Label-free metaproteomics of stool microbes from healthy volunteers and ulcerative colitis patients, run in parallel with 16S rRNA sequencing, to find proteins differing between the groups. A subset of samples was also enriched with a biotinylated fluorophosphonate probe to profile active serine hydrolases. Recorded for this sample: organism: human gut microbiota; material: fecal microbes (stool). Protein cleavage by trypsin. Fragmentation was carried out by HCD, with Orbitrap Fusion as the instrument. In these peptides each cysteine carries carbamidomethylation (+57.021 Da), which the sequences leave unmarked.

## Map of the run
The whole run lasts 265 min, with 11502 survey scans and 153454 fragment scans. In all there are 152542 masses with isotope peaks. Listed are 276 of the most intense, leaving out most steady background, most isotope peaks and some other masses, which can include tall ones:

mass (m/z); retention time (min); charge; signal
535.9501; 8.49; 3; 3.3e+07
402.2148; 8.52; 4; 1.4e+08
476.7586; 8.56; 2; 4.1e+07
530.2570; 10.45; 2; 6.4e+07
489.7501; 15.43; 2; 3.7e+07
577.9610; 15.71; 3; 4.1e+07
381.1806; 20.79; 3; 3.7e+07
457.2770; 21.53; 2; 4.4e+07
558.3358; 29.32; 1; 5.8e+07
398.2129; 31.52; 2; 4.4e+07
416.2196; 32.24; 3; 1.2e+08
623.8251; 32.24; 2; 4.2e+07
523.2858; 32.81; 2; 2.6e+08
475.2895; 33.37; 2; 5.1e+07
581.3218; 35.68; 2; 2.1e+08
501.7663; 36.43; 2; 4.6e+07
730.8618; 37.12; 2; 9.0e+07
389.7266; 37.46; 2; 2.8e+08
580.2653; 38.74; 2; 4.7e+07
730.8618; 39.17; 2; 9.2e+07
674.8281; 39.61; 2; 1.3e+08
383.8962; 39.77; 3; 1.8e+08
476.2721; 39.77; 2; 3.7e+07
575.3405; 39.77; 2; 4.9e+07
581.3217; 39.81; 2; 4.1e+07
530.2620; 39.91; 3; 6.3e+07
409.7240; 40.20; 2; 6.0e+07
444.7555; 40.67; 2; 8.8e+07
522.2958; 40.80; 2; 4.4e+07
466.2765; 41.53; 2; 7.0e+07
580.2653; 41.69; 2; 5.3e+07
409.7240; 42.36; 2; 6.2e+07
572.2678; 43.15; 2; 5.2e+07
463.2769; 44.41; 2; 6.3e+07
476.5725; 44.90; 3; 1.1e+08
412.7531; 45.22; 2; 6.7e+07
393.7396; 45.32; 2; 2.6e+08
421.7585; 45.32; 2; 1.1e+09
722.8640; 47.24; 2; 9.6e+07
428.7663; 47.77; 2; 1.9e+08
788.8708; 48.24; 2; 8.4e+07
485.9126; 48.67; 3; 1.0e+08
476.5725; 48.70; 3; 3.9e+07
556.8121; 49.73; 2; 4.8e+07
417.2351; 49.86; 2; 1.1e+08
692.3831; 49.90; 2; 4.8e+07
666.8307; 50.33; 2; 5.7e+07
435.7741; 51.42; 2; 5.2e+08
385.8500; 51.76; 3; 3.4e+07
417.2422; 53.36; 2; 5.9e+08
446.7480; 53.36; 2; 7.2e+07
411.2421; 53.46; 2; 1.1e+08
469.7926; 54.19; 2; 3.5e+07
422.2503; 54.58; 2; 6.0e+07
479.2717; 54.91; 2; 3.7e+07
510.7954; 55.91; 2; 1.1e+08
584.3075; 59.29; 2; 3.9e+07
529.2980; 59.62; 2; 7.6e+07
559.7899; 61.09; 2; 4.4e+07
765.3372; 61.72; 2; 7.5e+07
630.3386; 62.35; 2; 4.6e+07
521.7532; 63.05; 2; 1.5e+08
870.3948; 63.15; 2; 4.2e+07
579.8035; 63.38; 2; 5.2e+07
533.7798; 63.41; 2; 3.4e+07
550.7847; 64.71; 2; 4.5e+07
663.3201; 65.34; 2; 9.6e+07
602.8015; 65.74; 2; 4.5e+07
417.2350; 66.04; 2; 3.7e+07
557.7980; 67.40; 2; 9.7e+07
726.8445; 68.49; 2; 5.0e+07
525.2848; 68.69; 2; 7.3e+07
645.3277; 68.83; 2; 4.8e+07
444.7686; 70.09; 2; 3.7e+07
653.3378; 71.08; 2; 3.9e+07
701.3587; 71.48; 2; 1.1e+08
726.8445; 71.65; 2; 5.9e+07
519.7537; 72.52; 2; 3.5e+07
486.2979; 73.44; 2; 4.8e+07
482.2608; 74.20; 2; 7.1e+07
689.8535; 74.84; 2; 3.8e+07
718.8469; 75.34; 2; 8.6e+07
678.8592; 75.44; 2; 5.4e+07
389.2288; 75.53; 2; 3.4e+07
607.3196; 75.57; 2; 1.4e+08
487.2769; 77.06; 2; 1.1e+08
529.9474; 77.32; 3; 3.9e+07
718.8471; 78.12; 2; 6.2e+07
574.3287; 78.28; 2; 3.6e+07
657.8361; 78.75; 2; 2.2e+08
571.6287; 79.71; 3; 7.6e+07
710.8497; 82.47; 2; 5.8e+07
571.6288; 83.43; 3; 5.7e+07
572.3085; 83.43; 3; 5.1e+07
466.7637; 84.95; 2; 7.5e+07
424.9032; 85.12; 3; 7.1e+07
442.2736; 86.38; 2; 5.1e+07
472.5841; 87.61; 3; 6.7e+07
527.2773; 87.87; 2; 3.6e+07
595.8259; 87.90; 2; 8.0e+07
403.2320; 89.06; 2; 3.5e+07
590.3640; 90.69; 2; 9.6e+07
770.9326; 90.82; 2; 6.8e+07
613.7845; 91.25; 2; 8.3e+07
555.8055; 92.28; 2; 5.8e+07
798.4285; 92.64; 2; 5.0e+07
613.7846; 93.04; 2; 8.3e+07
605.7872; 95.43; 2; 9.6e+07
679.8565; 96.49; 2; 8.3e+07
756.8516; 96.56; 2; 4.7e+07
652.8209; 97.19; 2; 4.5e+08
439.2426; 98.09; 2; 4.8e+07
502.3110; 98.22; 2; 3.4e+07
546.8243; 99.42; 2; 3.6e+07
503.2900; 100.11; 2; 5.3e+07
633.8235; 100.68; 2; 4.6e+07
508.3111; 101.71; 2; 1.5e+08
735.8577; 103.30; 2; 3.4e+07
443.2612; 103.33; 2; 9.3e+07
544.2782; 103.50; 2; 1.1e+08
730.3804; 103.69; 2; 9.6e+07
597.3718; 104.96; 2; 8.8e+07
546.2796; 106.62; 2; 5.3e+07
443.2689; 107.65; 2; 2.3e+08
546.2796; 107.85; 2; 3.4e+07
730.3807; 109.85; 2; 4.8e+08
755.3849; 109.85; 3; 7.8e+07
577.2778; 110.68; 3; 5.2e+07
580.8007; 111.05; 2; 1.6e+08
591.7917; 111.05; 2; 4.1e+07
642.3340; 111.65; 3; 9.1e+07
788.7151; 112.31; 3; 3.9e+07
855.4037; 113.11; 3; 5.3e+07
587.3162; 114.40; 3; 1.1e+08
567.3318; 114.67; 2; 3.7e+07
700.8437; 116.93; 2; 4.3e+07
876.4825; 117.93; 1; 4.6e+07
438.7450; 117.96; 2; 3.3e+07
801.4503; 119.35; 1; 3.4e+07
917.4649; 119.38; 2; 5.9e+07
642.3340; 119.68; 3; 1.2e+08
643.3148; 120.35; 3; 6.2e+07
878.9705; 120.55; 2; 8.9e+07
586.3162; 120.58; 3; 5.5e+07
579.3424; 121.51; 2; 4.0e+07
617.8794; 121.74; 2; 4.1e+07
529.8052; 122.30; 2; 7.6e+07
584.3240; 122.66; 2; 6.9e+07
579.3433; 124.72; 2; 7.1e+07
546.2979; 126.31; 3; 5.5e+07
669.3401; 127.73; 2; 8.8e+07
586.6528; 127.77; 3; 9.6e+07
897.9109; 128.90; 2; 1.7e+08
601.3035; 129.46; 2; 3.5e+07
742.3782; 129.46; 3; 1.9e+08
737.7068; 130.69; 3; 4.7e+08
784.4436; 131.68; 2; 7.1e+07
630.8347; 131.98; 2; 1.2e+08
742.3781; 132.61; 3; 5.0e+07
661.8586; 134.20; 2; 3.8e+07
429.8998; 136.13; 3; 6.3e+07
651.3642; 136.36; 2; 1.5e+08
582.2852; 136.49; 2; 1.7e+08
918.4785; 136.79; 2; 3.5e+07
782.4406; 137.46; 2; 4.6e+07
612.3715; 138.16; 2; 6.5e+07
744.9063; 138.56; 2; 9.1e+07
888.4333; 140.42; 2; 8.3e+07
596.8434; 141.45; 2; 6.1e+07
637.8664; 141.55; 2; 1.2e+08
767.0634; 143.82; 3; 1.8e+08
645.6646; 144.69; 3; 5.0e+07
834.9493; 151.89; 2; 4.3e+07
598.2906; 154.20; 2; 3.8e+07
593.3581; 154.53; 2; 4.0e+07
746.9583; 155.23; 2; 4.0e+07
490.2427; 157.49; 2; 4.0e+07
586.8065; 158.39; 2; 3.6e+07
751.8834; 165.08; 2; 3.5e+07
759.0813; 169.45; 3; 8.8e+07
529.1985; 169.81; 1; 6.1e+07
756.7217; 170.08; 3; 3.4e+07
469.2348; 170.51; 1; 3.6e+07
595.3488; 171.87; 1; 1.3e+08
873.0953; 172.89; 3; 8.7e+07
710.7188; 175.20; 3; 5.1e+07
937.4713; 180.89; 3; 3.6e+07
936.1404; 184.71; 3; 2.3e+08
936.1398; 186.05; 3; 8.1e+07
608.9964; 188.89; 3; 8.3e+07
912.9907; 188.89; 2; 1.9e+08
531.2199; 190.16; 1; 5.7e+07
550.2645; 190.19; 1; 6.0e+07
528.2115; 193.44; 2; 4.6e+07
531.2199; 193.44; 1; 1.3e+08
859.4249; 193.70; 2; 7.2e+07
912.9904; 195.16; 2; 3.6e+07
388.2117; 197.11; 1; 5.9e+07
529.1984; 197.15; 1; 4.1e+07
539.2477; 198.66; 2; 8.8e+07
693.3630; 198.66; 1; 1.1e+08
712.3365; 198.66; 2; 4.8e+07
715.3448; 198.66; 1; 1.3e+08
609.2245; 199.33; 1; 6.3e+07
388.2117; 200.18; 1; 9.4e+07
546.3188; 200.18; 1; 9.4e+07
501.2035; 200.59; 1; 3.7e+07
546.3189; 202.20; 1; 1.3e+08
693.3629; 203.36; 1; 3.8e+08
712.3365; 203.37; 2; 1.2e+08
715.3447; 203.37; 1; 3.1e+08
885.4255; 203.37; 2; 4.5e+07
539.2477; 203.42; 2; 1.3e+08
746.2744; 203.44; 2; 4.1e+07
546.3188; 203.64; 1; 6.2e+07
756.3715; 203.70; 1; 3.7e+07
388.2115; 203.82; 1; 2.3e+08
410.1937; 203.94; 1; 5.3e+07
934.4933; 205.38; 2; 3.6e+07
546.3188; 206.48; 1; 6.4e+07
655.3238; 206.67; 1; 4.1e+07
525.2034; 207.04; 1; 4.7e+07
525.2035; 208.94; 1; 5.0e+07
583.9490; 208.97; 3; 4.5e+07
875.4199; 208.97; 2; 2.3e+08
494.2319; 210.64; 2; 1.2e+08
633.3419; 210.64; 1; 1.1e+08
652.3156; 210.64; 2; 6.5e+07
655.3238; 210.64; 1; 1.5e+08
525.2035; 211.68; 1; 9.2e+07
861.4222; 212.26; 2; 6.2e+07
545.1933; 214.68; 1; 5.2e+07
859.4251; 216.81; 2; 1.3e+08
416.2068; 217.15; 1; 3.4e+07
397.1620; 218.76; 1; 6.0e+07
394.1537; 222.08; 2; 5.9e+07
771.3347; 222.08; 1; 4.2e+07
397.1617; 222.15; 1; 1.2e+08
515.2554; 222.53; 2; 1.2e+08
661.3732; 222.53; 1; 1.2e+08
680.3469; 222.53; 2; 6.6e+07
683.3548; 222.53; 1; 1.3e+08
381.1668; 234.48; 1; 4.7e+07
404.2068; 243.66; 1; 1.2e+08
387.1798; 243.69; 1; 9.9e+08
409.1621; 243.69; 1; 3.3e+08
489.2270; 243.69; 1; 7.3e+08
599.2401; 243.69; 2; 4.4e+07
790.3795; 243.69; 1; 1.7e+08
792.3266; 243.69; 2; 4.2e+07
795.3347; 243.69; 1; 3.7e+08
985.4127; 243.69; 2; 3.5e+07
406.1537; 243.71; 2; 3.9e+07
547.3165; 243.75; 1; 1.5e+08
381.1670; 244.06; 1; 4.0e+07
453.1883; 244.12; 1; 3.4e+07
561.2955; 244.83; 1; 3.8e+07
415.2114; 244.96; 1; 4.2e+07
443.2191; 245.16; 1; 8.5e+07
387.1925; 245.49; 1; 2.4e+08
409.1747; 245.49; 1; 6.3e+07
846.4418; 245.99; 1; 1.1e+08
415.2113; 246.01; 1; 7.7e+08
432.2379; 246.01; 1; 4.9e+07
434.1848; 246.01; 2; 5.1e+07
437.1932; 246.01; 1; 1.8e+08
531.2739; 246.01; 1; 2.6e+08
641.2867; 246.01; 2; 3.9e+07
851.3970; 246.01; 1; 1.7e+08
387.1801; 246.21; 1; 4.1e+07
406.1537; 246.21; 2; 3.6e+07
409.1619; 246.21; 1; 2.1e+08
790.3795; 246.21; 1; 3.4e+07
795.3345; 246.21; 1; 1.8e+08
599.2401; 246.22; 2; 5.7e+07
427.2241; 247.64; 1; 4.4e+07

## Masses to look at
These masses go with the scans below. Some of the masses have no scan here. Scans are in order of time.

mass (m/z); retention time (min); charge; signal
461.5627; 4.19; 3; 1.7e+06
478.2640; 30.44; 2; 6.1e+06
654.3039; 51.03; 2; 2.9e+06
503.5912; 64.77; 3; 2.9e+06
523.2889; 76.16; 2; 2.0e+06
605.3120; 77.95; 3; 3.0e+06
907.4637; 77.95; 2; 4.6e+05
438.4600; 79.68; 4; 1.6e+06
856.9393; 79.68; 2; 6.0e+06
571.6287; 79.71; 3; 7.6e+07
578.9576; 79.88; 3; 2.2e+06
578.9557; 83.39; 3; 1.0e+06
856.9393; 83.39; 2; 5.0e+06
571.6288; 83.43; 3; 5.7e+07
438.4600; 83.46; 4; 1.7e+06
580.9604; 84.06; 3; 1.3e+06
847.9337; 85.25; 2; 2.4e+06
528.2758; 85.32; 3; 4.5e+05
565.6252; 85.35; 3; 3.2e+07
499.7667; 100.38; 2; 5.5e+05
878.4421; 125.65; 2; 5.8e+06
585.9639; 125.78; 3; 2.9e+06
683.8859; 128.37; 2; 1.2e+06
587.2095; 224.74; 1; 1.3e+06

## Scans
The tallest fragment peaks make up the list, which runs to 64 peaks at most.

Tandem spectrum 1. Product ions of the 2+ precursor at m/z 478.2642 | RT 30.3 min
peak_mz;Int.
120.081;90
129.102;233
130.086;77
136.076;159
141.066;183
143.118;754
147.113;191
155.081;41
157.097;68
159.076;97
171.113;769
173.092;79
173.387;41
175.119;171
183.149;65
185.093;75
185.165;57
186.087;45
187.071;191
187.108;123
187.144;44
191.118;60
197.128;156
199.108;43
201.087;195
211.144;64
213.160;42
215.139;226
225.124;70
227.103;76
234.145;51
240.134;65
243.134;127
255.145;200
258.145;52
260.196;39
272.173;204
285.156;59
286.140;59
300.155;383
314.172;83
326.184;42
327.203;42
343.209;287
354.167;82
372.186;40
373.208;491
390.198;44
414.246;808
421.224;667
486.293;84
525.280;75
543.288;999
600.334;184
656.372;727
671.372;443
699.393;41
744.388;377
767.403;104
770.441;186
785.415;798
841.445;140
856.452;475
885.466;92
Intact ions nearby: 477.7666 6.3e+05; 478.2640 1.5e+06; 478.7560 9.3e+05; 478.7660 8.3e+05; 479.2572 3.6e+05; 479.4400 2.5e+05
Peptide: VAELEAAPR
Estimated confidence: very strong
Annotated peaks: 143.118 is a2, 171.113 is b2, 173.092 is internal AE-CO, 175.119 is y1, 201.087 is internal AE, 215.139 is internal EL-CO, 225.124 is internal EL-H2O, 240.134 is internal AAP, 243.134 is internal EL, 255.145 is y2-NH3, 272.173 is y2, 300.155 is b3, 314.172 is internal AEL, 326.184 is y3-NH3, 343.209 is y3, 414.246 is y4, 525.280 is y5-H2O, 543.288 is y5, 656.372 is y6, 767.403 is y7-H2O, 785.415 is y7, 856.452 is y8
Probably mixed in: ADVANLPEK/2 at m/z 478.76, with 147.113 is y1, 187.071 is b2, 286.140 is b3, 373.208 is y3, 486.293 is y4, 600.334 is y5, 671.372 is y6, 770.441 is y7, 885.466 is y8

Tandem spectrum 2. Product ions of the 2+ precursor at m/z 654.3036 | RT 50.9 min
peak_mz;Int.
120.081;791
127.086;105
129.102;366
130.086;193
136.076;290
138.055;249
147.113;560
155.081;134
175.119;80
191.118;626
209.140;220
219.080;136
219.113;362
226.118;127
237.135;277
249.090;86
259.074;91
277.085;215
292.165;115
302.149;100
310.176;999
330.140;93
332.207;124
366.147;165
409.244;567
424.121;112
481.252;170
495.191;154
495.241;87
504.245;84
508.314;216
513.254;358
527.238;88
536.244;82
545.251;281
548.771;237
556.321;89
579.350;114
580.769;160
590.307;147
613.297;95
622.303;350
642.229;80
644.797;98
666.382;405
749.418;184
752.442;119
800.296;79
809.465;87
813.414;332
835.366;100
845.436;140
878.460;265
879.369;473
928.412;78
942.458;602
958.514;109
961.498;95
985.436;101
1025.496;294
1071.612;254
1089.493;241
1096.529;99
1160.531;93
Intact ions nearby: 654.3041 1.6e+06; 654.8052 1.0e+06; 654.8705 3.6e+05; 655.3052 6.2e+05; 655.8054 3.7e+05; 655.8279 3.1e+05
Peptide: FAM[Oxidation]EM[Oxidation]SAVVYK
Estimated confidence: very strong
Annotated peaks: 120.081 is imm(F), 129.102 is y1-H2O, 130.086 is y1-NH3, 136.076 is imm(Y), 147.113 is y1, 191.118 is a2, 219.080 is internal AM[Oxidation], 219.113 is b2, 249.090 is internal M[Oxidation]E-CO, 259.074 is internal M[Oxidation]E-H2O, 277.085 is internal M[Oxidation]E, 292.165 is y2-H2O, 302.149 is b3-CH4SO, 310.176 is y2, 366.147 is b3, 409.244 is y3, 424.121 is internal M[Oxidation]EM[Oxidation], 495.191 is b4, 508.314 is y4, 513.254 is y9-CH4SO++, 536.244 is y9-H2O++, 545.251 is y9++, 548.771 is y10-CH4SO++, 579.350 is y5, 580.769 is y10++, 622.303 is prec-CH4SO++, 642.229 is b5, 666.382 is y6, 749.418 is y7-CH4SO, 800.296 is b7, 813.414 is y7, 835.366 is b8-CH4SO, 878.460 is y8-CH4SO, 942.458 is y8, 1025.496 is y9-CH4SO, 1089.493 is y9, 1096.529 is y10-CH4SO, 1160.531 is y10

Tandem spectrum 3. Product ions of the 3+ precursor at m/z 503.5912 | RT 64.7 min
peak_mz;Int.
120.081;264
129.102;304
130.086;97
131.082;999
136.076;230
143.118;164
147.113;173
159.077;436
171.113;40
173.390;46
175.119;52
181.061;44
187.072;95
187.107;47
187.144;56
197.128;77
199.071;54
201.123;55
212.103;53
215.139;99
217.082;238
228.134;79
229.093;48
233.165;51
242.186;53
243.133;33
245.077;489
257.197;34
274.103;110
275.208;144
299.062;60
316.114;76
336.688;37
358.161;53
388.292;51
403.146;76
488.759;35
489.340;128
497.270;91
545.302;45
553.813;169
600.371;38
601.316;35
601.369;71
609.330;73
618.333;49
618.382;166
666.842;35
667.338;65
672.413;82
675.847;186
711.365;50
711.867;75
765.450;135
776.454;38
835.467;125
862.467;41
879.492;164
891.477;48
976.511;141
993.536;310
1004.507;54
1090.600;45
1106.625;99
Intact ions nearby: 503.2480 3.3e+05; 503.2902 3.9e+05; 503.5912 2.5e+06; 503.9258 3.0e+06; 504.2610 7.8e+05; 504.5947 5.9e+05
Peptide: no confident match

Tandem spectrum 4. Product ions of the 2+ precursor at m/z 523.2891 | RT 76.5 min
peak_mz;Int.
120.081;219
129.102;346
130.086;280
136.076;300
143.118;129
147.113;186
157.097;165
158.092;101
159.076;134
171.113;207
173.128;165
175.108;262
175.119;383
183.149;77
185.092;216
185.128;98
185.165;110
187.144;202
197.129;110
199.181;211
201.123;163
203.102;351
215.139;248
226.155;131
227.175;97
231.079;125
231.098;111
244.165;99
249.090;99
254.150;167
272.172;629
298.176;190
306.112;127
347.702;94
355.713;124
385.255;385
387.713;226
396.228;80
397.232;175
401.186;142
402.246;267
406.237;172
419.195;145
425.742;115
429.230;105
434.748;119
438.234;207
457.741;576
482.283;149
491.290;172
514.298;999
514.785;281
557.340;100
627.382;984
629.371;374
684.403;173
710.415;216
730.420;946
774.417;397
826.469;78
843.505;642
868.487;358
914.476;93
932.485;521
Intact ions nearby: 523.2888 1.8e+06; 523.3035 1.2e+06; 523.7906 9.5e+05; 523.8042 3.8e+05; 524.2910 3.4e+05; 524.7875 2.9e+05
Peptide: IGTM[Oxidation]IEIPR
Estimated confidence: very strong
Annotated peaks: 143.118 is a2, 158.092 is y1-NH3, 159.076 is internal GT, 171.113 is b2, 175.119 is y1, 231.079 is internal TM[Oxidation]-H2O, 244.165 is a3, 249.090 is internal TM[Oxidation], 254.150 is b3-H2O, 272.172 is y2, 306.112 is internal GTM[Oxidation], 355.713 is y6-CH4SO++, 385.255 is y3, 387.713 is y6++, 401.186 is b4-H2O, 406.237 is y7-CH4SO++, 419.195 is b4, 429.230 is y7-H2O++, 438.234 is y7++, 457.741 is y8-H2O++, 491.290 is prec-CH4SO++, 514.298 is y4, 627.382 is y5, 710.415 is y6-CH4SO, 868.487 is y8-CH4SO, 914.476 is y8-H2O, 932.485 is y8

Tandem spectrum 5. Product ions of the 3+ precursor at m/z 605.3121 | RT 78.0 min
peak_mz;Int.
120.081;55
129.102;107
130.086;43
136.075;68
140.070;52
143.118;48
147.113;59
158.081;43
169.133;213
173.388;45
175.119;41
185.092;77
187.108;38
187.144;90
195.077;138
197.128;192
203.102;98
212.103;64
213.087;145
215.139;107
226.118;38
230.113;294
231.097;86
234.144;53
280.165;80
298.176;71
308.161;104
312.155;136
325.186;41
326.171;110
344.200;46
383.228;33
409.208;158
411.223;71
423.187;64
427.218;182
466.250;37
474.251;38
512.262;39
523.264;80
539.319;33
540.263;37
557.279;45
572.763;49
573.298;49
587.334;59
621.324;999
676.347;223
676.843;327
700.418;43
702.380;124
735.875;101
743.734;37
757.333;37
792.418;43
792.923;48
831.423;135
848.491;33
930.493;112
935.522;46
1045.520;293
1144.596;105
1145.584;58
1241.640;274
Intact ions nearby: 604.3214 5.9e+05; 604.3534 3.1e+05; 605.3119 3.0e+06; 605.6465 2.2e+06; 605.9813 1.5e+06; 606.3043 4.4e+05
Peptide: ETITQPVDVEYK[Methyl]YSK
Estimated confidence: weak
Annotated peaks: 129.102 is y1-H2O, 130.086 is y1-NH3, 136.075 is imm(Y), 147.113 is y1, 169.133 is internal PV-CO, 187.144 is internal TI-CO, 197.128 is internal PV, 203.102 is a2, 212.103 is internal TQ-H2O, 213.087 is b2-H2O, 215.139 is internal TI, 226.118 is internal QP, 230.113 is internal TQ, 231.097 is b2, 234.144 is y2, 312.155 is internal PVD, 325.186 is internal QPV, 326.171 is b3-H2O, 411.223 is internal PVDV, 427.218 is b4-H2O, 523.264 is y8++, 539.319 is y4, 540.263 is internal PVDVE, 621.324 is y10++, 676.347 is y11-H2O++, 676.843 is y11-NH3++, 702.380 is y5, 735.875 is y12++, 792.418 is y13++, 792.923 is y13++ M+1, 831.423 is y6, 930.493 is y7, 1045.520 is y8, 1144.596 is y9, 1241.640 is y10

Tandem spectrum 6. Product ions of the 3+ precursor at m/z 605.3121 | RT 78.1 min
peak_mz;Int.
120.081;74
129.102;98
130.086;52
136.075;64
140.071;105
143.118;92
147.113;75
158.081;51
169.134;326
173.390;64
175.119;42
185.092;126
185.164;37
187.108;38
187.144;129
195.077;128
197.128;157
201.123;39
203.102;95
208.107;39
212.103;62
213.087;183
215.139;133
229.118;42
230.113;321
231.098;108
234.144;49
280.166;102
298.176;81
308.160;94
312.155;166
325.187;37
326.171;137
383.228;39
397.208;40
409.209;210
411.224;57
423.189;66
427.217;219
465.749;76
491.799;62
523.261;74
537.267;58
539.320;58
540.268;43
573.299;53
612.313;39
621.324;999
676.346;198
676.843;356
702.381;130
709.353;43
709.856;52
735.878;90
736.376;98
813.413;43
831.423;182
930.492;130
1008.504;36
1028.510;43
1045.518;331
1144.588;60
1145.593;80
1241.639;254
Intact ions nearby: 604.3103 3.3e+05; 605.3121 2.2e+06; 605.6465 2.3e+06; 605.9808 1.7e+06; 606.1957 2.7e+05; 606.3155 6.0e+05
Peptide: ETITQPVDVEYK[Methyl]YSK
Estimated confidence: strong
Annotated peaks: 129.102 is y1-H2O, 130.086 is y1-NH3, 136.075 is imm(Y), 147.113 is y1, 169.134 is internal PV-CO, 187.144 is internal TI-CO, 197.128 is internal PV, 201.123 is internal VE-CO, 203.102 is a2, 212.103 is internal TQ-H2O, 213.087 is b2-H2O, 215.139 is internal TI, 229.118 is internal VE, 230.113 is internal TQ, 231.098 is b2, 234.144 is y2, 312.155 is internal PVD, 325.187 is internal QPV, 326.171 is b3-H2O, 397.208 is y3, 411.224 is internal PVDV, 427.217 is b4-H2O, 465.749 is y7++, 523.261 is y8++, 539.320 is y4, 540.268 is internal PVDVE, 612.313 is y10-H2O++, 621.324 is y10++, 676.346 is y11-H2O++, 676.843 is y11-NH3++, 702.381 is y5, 735.878 is y12++, 736.376 is y12++ M+1, 813.413 is y6-H2O, 831.423 is y6, 930.492 is y7, 1045.518 is y8, 1144.588 is y9, 1145.593 is y9 M+1, 1241.639 is y10

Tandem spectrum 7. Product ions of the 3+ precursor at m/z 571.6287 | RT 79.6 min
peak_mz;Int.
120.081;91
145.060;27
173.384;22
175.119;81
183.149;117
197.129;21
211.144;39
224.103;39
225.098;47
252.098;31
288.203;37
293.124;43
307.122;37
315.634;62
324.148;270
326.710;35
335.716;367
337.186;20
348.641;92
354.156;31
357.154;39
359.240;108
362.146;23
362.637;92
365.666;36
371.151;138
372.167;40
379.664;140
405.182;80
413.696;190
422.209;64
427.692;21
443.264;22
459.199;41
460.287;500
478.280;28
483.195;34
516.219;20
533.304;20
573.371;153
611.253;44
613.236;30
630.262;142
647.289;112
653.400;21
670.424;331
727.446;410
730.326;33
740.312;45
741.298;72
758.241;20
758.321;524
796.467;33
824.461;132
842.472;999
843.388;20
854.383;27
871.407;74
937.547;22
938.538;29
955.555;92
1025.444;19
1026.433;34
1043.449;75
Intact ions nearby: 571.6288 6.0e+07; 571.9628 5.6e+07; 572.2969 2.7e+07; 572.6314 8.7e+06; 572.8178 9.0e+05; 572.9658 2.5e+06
Peptide: FSHSGNQLDGPITALR
Estimated confidence: very strong
Annotated peaks: 120.081 is imm(F), 145.060 is internal SG, 175.119 is y1, 183.149 is internal PI-CO, 211.144 is internal PI, 225.098 is internal SH, 288.203 is y2, 307.122 is b6-NH3++, 315.634 is b6++, 326.710 is y6-H2O++, 335.716 is y6++, 354.156 is b3-H2O, 359.240 is y3, 371.151 is b7-NH3++, 372.167 is b3, 379.664 is b7++, 427.692 is b8-NH3++, 443.264 is y4-NH3, 459.199 is b4, 460.287 is y4, 478.280 is y9++, 516.219 is b5, 533.304 is y10-H2O++, 573.371 is y5, 613.236 is b6-NH3, 630.262 is b6, 653.400 is y6-NH3, 670.424 is y6, 727.446 is y7, 730.326 is a7, 740.312 is b7-H2O, 741.298 is b7-NH3, 758.321 is b7, 824.461 is y8-H2O, 842.472 is y8, 854.383 is b8-NH3, 871.407 is b8, 937.547 is y9-H2O, 938.538 is y9-NH3, 955.555 is y9, 1025.444 is b10-H2O, 1026.433 is b10-NH3, 1043.449 is b10

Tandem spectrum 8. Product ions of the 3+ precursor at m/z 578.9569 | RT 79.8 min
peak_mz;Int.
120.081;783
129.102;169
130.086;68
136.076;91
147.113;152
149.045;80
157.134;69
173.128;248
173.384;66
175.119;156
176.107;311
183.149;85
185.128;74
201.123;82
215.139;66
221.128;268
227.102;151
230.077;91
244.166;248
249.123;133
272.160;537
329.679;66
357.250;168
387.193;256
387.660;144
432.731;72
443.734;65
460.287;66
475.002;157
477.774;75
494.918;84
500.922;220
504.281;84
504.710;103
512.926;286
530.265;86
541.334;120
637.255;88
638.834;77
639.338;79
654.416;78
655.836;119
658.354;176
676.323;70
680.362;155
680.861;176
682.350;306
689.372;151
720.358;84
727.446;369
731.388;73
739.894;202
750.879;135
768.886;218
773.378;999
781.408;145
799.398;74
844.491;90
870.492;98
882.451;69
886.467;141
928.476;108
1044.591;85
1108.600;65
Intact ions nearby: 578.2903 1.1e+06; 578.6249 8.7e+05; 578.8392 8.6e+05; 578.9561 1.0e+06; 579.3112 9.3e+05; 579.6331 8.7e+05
Peptide: FSHSGNQLDGPITALR with a sodium ion in place of a proton (+21.982 Da) (unlocalised)
Estimated confidence: weak
Annotated peaks: 120.081 is imm(F), 175.119 is y1, 432.731 is y8++, 460.287 is y4, 500.922 is y14+++, 504.710 is b9++, 638.834 is y12++, 639.338 is y12++ M+1, 682.350 is y13++, 727.446 is y7, 750.879 is y14++

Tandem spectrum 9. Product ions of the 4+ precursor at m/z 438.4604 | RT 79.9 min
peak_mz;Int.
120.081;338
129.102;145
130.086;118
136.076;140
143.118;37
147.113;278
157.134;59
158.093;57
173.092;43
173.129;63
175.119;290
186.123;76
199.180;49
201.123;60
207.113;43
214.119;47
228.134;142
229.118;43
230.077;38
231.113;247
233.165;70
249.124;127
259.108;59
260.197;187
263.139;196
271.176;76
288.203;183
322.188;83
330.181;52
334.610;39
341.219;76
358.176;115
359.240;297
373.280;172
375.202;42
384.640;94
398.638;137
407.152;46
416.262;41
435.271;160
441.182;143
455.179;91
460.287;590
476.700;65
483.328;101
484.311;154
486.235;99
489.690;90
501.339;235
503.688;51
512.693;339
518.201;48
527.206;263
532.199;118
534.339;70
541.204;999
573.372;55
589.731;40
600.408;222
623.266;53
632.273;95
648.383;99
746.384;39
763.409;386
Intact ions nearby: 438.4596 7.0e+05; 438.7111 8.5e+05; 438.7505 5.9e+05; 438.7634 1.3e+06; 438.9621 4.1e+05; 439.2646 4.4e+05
Peptide: not identified

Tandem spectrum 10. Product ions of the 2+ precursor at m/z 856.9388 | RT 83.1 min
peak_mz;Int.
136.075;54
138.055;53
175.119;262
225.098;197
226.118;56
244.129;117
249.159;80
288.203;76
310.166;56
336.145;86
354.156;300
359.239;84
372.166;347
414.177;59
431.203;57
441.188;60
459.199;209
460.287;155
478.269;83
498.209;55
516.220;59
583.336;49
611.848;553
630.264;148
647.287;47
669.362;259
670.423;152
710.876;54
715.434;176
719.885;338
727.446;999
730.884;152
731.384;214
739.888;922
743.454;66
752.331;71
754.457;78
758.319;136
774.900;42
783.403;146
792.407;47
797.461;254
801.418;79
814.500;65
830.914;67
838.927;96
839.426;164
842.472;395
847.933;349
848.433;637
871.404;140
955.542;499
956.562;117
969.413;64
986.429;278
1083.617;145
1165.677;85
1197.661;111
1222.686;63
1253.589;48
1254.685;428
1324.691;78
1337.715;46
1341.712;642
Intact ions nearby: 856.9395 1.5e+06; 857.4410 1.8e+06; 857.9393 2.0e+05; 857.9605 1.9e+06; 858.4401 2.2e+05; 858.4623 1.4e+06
Same neutral mass as scan 7, in a different charge state, but 4 min later. Recurring here: scan 7's b8, y1, y2, y3, y4, y6, y7 and y8.
Peptide: FSHSGNQLDGPITALR
Estimated confidence: very strong
Annotated peaks: 175.119 is y1, 225.098 is internal SH, 288.203 is y2, 354.156 is b3-H2O, 359.239 is y3, 372.166 is b3, 431.203 is a4, 441.188 is b4-H2O, 459.199 is b4, 460.287 is y4, 498.209 is b5-H2O, 516.220 is b5, 630.264 is b6, 670.423 is y6, 727.446 is y7, 730.884 is y14-H2O++, 731.384 is y14-H2O++ M+1, 739.888 is y14++, 758.319 is b7, 783.403 is y15++, 842.472 is y8, 847.933 is prec-H2O++, 848.433 is prec-NH3++, 871.404 is b8, 969.413 is b9-NH3, 986.429 is b9, 1083.617 is y10, 1197.661 is y11, 1253.589 is b12, 1254.685 is y12, 1324.691 is y13-NH3, 1341.712 is y13

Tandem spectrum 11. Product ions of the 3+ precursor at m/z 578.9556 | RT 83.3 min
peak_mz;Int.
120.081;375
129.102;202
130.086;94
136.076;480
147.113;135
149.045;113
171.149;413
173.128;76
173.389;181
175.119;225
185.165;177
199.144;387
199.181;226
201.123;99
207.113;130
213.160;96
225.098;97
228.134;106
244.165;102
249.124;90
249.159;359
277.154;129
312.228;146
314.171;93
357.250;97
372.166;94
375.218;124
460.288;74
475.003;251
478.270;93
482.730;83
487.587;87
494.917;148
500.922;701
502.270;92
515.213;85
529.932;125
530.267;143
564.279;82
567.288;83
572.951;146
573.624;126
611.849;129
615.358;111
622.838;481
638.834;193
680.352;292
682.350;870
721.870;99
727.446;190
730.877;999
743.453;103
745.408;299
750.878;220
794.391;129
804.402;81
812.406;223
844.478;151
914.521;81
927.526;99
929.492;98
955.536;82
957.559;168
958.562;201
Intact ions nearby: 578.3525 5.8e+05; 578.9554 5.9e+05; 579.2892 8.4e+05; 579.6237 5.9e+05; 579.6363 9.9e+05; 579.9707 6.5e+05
Peptide: FSHSGNQLDGPITALR and a sodium ion in place of a proton (+21.982 Da), position not fixed by the fragments
Estimated confidence: weak
Annotated peaks: 120.081 is imm(F), 175.119 is y1, 207.113 is a2, 372.166 is b3, 460.288 is y4, 500.922 is y14+++, 529.932 is y15+++, 530.267 is y15+++ M+1, 572.951 is prec-H2O+++, 638.834 is y12++, 682.350 is y13++, 727.446 is y7, 750.878 is y14++, 794.391 is y15++

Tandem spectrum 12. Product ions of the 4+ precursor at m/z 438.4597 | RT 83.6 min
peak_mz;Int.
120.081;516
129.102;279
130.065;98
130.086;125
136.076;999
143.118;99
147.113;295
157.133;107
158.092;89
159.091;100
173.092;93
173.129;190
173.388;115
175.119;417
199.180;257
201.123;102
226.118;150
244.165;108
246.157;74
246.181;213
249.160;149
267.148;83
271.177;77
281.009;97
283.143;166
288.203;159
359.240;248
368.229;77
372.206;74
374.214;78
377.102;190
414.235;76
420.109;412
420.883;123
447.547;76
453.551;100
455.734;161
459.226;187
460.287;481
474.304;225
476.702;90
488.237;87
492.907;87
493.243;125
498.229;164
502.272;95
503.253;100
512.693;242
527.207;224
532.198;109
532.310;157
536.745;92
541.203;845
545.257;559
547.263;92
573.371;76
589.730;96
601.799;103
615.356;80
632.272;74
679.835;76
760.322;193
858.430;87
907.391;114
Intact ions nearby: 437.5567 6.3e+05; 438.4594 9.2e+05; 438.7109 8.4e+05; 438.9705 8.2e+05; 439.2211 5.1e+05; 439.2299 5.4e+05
Peptide: FSHSGNQLDGPITALR + a calcium ion in place of two protons (+37.947 Da) (site open)
Estimated confidence: weak
Annotated peaks: 120.081 is imm(F), 158.092 is y1-NH3, 175.119 is y1, 271.177 is y2-NH3, 288.203 is y2, 359.240 is y3, 460.287 is y4, 512.693 is b9++, 532.198 is b10-H2O++, 541.203 is b10++, 573.371 is y5, 589.730 is b11++

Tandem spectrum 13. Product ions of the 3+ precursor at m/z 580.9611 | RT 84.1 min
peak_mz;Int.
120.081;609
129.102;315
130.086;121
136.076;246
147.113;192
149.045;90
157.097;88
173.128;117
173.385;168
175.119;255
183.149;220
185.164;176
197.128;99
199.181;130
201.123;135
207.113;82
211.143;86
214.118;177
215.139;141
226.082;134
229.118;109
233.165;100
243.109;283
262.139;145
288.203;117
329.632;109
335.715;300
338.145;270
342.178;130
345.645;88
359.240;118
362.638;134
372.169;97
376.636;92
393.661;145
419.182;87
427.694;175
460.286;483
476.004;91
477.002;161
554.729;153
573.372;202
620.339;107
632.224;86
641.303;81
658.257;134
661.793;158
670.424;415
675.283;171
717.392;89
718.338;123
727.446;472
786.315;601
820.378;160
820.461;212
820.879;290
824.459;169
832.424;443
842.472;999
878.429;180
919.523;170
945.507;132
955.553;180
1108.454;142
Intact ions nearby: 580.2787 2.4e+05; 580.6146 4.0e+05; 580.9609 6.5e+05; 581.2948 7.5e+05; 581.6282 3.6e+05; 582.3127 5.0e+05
Against scan 7, this peptide measures about 28.00 Da heavier. Shared peaks include that scan's y3, y4, y5, y6, y6++, y7, y8 and y9. Shifted by that mass, divided by the ion's charge: that scan's b6 to 658.257, b6++ to 329.632, b7 to 786.315, b7++ to 393.661.
Peptide: FSHS[Formyl]GNQLDGPITALR
Estimated confidence: moderate
Other contenders: FS[Formyl]HSGNQLDGPITALR (very weak)
Annotated peaks, assuming the first: 120.081 is imm(F), 175.119 is y1, 183.149 is internal PI-CO, 197.128 is internal IT-H2O, 201.123 is internal LD-CO, 207.113 is a2, 211.143 is internal PI, 215.139 is internal IT, 229.118 is internal LD, 243.109 is internal NQ, 288.203 is y2, 329.632 is b6++, 335.715 is y6++, 359.240 is y3, 372.169 is b3, 393.661 is b7++, 460.286 is y4, 573.372 is y5, 658.257 is b6, 670.424 is y6, 718.338 is b14-H2O++, 727.446 is y7, 786.315 is b7, 824.459 is y8-H2O, 842.472 is y8, 955.553 is y9

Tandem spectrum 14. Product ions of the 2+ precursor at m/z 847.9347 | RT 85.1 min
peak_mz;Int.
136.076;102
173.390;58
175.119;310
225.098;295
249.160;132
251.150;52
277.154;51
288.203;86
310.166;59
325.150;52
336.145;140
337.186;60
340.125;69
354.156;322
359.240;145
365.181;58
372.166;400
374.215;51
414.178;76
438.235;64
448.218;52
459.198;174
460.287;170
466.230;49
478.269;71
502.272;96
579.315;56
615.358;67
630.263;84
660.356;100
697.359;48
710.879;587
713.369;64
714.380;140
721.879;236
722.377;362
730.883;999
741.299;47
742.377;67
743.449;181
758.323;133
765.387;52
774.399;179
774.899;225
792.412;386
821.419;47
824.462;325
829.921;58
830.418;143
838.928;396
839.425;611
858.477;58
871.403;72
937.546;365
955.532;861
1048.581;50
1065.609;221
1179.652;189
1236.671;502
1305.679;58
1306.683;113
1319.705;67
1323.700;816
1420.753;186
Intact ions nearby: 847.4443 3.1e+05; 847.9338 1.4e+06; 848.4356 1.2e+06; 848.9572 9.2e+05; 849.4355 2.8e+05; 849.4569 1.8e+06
Against scan 10, the neutral mass is about 18.01 Da lighter. Recurring here: scan 10's b4, b6, b7, b8, y1, y2, y3 and y4. Shifted by that mass: scan 10's y8 to 824.462, y10 to 1065.609, y11 to 1179.652, y12 to 1236.671, y13 to 1323.700.
Peptide: FSHSGNQLD[Dehydrated]GPITALR
Estimated confidence: strong
Annotated peaks: 175.119 is y1, 225.098 is internal SH, 288.203 is y2, 354.156 is b3-H2O, 359.240 is y3, 365.181 is internal LD[Dehydrated]GP, 372.166 is b3, 459.198 is b4, 460.287 is y4, 630.263 is b6, 721.879 is y14-H2O++, 722.377 is y14-NH3++, 730.883 is y14++, 741.299 is b7-NH3, 758.323 is b7, 765.387 is y15-H2O++, 774.399 is y15++, 774.899 is y15++ M+1, 824.462 is y8, 838.928 is prec-H2O++, 839.425 is prec-NH3++, 871.403 is b8, 937.546 is y9, 1048.581 is y10-NH3, 1065.609 is y10, 1179.652 is y11, 1236.671 is y12, 1305.679 is y13-H2O, 1306.683 is y13-NH3, 1323.700 is y13

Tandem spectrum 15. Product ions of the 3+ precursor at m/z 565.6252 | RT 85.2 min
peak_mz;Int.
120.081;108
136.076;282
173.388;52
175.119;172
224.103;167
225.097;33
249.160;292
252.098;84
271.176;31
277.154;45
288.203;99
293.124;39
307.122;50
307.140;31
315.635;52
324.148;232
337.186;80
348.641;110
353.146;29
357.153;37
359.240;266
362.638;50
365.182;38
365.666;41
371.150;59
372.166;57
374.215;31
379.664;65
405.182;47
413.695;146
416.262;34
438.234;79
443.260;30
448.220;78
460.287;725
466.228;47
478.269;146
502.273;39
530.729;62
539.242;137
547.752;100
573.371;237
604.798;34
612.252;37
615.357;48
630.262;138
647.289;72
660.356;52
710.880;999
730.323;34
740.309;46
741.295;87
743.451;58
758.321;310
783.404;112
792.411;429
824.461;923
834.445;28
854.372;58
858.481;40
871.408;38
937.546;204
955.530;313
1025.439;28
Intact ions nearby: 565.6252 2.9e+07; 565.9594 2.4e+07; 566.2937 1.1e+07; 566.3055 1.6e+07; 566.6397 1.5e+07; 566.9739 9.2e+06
Same neutral mass as scan 14, in a different charge state and at about the same time. Shared peaks include that scan's b7, b8, y1, y2, y3, y4, y8 and y9.
Peptide: FSHSGNQLD[Dehydrated]GPITALR
Estimated confidence: strong
Annotated peaks: 120.081 is imm(F), 175.119 is y1, 225.097 is internal SH, 252.098 is internal D[Dehydrated]GP, 271.176 is y2-NH3, 288.203 is y2, 307.122 is b6-NH3++, 315.635 is b6++, 359.240 is y3, 365.182 is internal LD[Dehydrated]GP, 371.150 is b7-NH3++, 372.166 is b3, 379.664 is b7++, 443.260 is y4-NH3, 460.287 is y4, 573.371 is y5, 612.252 is b6-H2O, 630.262 is b6, 730.323 is a7, 740.309 is b7-H2O, 741.295 is b7-NH3, 758.321 is b7, 824.461 is y8, 854.372 is b8-NH3, 871.408 is b8, 937.546 is y9, 1025.439 is b10

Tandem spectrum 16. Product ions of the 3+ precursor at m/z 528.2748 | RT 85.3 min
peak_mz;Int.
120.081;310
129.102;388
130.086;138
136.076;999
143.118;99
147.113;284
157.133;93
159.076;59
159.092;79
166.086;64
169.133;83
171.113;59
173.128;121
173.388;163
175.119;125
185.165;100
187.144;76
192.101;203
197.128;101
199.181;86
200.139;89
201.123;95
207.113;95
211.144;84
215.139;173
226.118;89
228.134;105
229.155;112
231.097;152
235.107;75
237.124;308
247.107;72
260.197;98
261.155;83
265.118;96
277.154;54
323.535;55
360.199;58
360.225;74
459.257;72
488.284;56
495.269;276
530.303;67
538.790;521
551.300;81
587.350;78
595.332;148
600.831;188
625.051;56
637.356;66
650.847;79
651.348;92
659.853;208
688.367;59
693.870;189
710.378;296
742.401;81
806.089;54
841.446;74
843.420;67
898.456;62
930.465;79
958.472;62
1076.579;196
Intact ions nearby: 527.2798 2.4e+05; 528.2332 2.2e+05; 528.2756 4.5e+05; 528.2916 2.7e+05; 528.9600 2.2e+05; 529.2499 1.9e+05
Peptide: YTELPYGREDVLK
Estimated confidence: strong
Annotated peaks: 129.102 is y1-H2O, 130.086 is y1-NH3, 136.076 is imm(Y), 147.113 is y1, 211.144 is internal LP, 231.097 is internal TE, 237.124 is a2, 247.107 is b2-H2O, 260.197 is y2, 265.118 is b2, 538.790 is y9++, 595.332 is y10++, 650.847 is y11-H2O++, 651.348 is y11-H2O++ M+1, 659.853 is y11++, 710.378 is y12++, 1076.579 is y9

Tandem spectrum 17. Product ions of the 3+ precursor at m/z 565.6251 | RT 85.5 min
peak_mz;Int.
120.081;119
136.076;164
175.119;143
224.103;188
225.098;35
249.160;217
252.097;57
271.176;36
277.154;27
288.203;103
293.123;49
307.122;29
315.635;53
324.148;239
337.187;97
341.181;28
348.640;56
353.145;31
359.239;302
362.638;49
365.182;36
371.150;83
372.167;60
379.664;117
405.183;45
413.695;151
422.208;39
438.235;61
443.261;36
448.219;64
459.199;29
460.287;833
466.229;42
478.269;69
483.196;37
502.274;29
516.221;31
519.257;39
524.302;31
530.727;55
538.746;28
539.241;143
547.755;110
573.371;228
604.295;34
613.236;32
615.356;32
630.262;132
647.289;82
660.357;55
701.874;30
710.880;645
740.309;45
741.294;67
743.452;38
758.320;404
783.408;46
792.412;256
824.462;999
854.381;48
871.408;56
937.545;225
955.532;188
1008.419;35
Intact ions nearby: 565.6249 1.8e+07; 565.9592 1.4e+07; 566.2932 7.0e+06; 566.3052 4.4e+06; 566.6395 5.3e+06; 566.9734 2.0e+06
Same precursor as scan 15 and at about the same time. Shared peaks include that scan's b8, y1, y2, y3, y4, y5, y8 and y9.
Peptide: FSHSGNQLD[Dehydrated]GPITALR
Estimated confidence: strong
Annotated peaks: 120.081 is imm(F), 175.119 is y1, 225.098 is internal SH, 252.097 is internal D[Dehydrated]GP, 271.176 is y2-NH3, 288.203 is y2, 307.122 is b6-NH3++, 315.635 is b6++, 359.239 is y3, 365.182 is internal LD[Dehydrated]GP, 371.150 is b7-NH3++, 372.167 is b3, 379.664 is b7++, 443.261 is y4-NH3, 459.199 is b4, 460.287 is y4, 516.221 is b5, 524.302 is y10-H2O++, 573.371 is y5, 613.236 is b6-NH3, 630.262 is b6, 740.309 is b7-H2O, 741.294 is b7-NH3, 758.320 is b7, 824.462 is y8, 854.381 is b8-NH3, 871.408 is b8, 937.545 is y9, 1008.419 is b10-NH3

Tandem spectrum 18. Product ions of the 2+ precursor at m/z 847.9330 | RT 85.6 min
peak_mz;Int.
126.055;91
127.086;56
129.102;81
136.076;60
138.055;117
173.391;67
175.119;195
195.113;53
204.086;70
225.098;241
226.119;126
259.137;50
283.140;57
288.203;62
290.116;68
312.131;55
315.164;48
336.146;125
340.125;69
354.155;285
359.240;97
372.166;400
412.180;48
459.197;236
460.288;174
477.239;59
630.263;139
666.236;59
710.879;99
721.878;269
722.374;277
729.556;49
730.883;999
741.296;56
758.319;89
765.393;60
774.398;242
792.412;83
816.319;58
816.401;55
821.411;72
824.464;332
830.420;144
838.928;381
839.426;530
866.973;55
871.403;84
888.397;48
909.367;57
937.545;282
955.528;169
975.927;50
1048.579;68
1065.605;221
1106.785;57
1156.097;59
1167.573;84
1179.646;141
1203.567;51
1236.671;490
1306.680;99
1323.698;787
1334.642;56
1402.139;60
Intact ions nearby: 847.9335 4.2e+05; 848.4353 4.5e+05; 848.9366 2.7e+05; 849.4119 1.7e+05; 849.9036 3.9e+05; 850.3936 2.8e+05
Same neutral mass as scan 17, in a different charge state and at about the same time. Shared peaks include that scan's b7, b8, y1, y2, y3, y4, y8 and y9.
Peptide: FSHSGNQLD[Dehydrated]GPITALR
Estimated confidence: strong
Annotated peaks: 175.119 is y1, 225.098 is internal SH, 288.203 is y2, 312.131 is internal SHS, 354.155 is b3-H2O, 359.240 is y3, 372.166 is b3, 459.197 is b4, 460.288 is y4, 630.263 is b6, 721.878 is y14-H2O++, 722.374 is y14-NH3++, 730.883 is y14++, 741.296 is b7-NH3, 758.319 is b7, 765.393 is y15-H2O++, 774.398 is y15++, 824.464 is y8, 838.928 is prec-H2O++, 839.426 is prec-NH3++, 871.403 is b8, 937.545 is y9, 1048.579 is y10-NH3, 1065.605 is y10, 1179.646 is y11, 1236.671 is y12, 1306.680 is y13-NH3, 1323.698 is y13

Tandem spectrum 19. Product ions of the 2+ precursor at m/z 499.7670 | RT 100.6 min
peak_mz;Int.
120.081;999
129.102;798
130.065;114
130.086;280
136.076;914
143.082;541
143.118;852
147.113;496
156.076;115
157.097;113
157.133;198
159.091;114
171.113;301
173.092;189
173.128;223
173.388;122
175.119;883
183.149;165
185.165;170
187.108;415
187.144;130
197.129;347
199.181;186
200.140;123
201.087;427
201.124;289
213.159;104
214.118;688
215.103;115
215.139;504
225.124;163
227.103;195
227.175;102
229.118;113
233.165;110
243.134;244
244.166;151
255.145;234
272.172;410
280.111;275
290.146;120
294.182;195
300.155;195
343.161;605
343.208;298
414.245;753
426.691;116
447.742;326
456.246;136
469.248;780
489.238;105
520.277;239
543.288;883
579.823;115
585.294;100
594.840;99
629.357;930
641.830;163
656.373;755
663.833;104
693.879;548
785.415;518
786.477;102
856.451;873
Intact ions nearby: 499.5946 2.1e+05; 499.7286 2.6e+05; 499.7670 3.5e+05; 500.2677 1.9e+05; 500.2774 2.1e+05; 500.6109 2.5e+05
Compared with scan 1, this peptide measures about 43.01 Da heavier. The peaks in common include that scan's y1, y2, y3, y4, y5, y6, y7 and y8. Moved by the same mass: scan 1's b2 to 214.118, b3 to 343.161.
Peptide: [Carbamyl]-VAELEAAPR
Estimated confidence: strong
Annotated peaks: 143.082 is b1, 175.119 is y1, 214.118 is b2, 255.145 is y2-NH3, 272.172 is y2, 343.161 is b3, 343.208 is y3, 414.245 is y4, 456.246 is b4, 543.288 is y5, 656.373 is y6, 785.415 is y7, 856.451 is y8

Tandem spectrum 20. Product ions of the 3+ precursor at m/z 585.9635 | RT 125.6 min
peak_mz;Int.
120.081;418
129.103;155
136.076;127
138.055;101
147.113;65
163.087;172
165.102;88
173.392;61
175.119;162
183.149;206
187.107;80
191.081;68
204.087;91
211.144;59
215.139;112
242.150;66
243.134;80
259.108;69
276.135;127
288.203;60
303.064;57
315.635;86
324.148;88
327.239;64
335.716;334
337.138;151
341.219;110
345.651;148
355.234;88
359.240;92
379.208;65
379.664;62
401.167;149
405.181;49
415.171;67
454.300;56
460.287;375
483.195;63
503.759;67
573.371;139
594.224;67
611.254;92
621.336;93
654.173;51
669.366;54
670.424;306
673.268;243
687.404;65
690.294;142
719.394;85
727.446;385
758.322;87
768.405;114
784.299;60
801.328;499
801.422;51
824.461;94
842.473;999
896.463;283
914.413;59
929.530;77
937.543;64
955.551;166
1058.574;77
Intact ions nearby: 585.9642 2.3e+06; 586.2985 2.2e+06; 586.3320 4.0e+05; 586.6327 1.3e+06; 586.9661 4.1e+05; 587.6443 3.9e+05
Relative to scan 7, the neutral mass is about 43.00 Da heavier. The peaks in common include that scan's y3, y4, y5, y6, y6++, y7, y8 and y9. Shifted by that mass, divided by the ion's charge: scan 7's b3 to 415.171, b6 to 673.268, b6++ to 337.138, b7 to 801.328, b7++ to 401.167.
Peptide: [Carbamyl]-FSHSGNQLDGPITALR
Estimated confidence: strong
Annotated peaks: 120.081 is imm(F), 163.087 is a1, 175.119 is y1, 183.149 is internal PI-CO, 191.081 is b1, 211.144 is internal PI, 215.139 is internal IT, 242.150 is internal QL, 288.203 is y2, 335.716 is y6++, 337.138 is b6++, 359.240 is y3, 401.167 is b7++, 415.171 is b3, 460.287 is y4, 573.371 is y5, 670.424 is y6, 673.268 is b6, 727.446 is y7, 784.299 is b7-NH3, 801.328 is b7, 824.461 is y8-H2O, 842.473 is y8, 914.413 is b8, 937.543 is y9-H2O, 955.551 is y9

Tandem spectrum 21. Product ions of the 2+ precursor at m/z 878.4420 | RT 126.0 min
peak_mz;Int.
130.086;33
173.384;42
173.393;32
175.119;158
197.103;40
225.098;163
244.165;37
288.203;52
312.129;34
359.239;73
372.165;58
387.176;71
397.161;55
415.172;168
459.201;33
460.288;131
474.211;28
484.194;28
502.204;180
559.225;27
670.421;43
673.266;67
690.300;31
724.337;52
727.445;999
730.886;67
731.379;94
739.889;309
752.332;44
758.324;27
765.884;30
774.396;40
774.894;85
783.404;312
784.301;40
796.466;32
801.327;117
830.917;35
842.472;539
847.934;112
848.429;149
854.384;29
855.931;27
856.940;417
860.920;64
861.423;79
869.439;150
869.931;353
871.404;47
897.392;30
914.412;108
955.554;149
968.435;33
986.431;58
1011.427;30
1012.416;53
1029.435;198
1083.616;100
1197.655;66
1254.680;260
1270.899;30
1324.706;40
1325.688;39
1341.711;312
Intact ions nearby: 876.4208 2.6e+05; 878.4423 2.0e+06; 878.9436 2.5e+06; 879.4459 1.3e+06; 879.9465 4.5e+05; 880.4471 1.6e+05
The same neutral mass as scan 20, at another charge and at about the same time. Shared peaks include that scan's y1, y2, y3, y4, y6, y7, y8 and y9.
Peptide: [Carbamyl]-FSHSGNQLDGPITALR
Estimated confidence: strong
Annotated peaks: 175.119 is y1, 197.103 is internal SH-CO, 225.098 is internal SH, 288.203 is y2, 312.129 is internal SHS, 359.239 is y3, 387.176 is a3, 397.161 is b3-H2O, 415.172 is b3, 460.288 is y4, 474.211 is a4, 484.194 is b4-H2O, 502.204 is b4, 559.225 is b5, 670.421 is y6, 673.266 is b6, 727.445 is y7, 730.886 is y14-H2O++, 731.379 is y14-NH3++, 739.889 is y14++, 774.396 is y15-H2O++, 774.894 is y15-NH3++, 783.404 is y15++, 784.301 is b7-NH3, 801.327 is b7, 842.472 is y8, 869.439 is prec-H2O++, 869.931 is prec-NH3++, 897.392 is b8-NH3, 914.412 is b8, 955.554 is y9, 1011.427 is b9-H2O, 1012.416 is b9-NH3, 1029.435 is b9, 1083.616 is y10, 1197.655 is y11, 1254.680 is y12, 1341.711 is y13

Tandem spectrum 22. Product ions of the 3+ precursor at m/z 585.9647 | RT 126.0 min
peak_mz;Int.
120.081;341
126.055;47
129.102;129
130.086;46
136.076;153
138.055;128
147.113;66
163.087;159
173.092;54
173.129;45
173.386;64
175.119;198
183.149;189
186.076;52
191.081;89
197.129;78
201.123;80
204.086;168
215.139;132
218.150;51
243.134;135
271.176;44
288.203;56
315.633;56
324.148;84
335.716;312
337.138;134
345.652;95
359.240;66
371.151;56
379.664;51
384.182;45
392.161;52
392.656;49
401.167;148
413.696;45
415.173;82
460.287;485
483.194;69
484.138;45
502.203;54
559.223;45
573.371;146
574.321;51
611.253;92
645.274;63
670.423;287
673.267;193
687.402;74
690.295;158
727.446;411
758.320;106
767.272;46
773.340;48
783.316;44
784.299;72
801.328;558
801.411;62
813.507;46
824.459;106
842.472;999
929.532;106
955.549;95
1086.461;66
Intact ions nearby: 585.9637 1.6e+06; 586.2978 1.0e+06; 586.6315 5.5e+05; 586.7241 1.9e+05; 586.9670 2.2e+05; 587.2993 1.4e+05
Same neutral mass as scan 21, at another charge and at about the same time. Recurring here: that scan's y1, y2, y3, y4, y6, y7, y8 and y9.
Peptide: [Carbamyl]-FSHSGNQLDGPITALR
Estimated confidence: strong
Annotated peaks: 120.081 is imm(F), 163.087 is a1, 173.092 is internal TA, 175.119 is y1, 191.081 is b1, 197.129 is internal IT-H2O, 215.139 is internal IT, 271.176 is y2-NH3, 288.203 is y2, 335.716 is y6++, 337.138 is b6++, 359.240 is y3, 392.161 is b7-H2O++, 392.656 is b7-NH3++, 401.167 is b7++, 415.173 is b3, 460.287 is y4, 502.203 is b4, 559.223 is b5, 573.371 is y5, 645.274 is a6, 670.423 is y6, 673.267 is b6, 727.446 is y7, 783.316 is b7-H2O, 784.299 is b7-NH3, 801.328 is b7, 824.459 is y8-H2O, 842.472 is y8, 955.549 is y9, 1086.461 is b10

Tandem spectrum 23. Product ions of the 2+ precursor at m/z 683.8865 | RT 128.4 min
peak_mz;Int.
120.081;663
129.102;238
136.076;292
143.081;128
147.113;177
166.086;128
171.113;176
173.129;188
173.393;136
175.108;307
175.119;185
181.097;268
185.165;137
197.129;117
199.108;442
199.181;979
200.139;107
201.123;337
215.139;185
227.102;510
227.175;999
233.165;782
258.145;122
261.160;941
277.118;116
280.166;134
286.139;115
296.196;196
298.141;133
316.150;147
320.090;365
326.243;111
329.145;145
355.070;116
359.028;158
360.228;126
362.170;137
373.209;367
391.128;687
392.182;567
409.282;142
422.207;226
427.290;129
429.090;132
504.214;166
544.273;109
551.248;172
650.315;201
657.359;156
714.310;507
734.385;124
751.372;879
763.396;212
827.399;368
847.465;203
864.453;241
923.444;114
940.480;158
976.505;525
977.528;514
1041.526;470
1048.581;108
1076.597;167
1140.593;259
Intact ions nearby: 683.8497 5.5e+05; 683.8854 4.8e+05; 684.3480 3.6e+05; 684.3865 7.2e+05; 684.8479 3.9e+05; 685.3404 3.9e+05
Peptide: ILVTLIYEM[Oxidation]QK
Estimated confidence: very strong
Annotated peaks: 129.102 is y1-H2O, 136.076 is imm(Y), 147.113 is y1, 199.181 is a2, 227.175 is b2, 258.145 is y2-NH3, 326.243 is b3, 409.282 is b4-H2O, 422.207 is y3, 427.290 is b4, 551.248 is y4, 650.315 is y5-CH4SO, 714.310 is y5, 763.396 is y6-CH4SO, 827.399 is y6, 923.444 is y7-NH3, 940.480 is y7, 977.528 is y8-CH4SO, 1041.526 is y8, 1076.597 is y9-CH4SO, 1140.593 is y9
Probably mixed in: KGNTYGLIEPEF/2 at m/z 684.35, with 166.086 is y1, 392.182 is y3, 734.385 is b7, 847.465 is b8, 976.505 is b9

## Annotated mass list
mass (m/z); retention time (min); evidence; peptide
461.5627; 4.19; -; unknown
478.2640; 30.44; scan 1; VAELEAAPR
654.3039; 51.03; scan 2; FAM[Oxidation]EM[Oxidation]SAVVYK
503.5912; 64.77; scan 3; unknown
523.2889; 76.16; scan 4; IGTM[Oxidation]IEIPR
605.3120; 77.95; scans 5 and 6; ETITQPVDVEYK[Methyl]YSK
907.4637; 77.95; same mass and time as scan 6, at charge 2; ETITQPVDVEYK[Methyl]YSK
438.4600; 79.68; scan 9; unknown
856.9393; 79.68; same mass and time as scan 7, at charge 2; FSHSGNQLDGPITALR
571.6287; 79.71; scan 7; FSHSGNQLDGPITALR
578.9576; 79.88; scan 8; FSHSGNQLDGPITALR, carrying a sodium ion in place of a proton (+21.982 Da) at an undetermined site (only a guess)
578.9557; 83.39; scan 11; FSHSGNQLDGPITALR with a sodium ion in place of a proton (+21.982 Da) (unlocalised) (only a guess)
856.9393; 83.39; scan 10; FSHSGNQLDGPITALR
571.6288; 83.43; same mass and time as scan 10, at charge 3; FSHSGNQLDGPITALR
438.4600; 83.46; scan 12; FSHSGNQLDGPITALR plus a calcium ion in place of two protons (+37.947 Da), site not determined (only a guess)
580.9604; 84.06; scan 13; FSHS[Formyl]GNQLDGPITALR (site uncertain)
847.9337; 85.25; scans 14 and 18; FSHSGNQLD[Dehydrated]GPITALR
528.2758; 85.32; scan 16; YTELPYGREDVLK
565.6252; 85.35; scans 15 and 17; FSHSGNQLD[Dehydrated]GPITALR
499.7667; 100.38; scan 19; [Carbamyl]-VAELEAAPR
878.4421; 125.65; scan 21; [Carbamyl]-FSHSGNQLDGPITALR
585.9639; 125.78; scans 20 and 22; [Carbamyl]-FSHSGNQLDGPITALR
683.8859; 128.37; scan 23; ILVTLIYEM[Oxidation]QK
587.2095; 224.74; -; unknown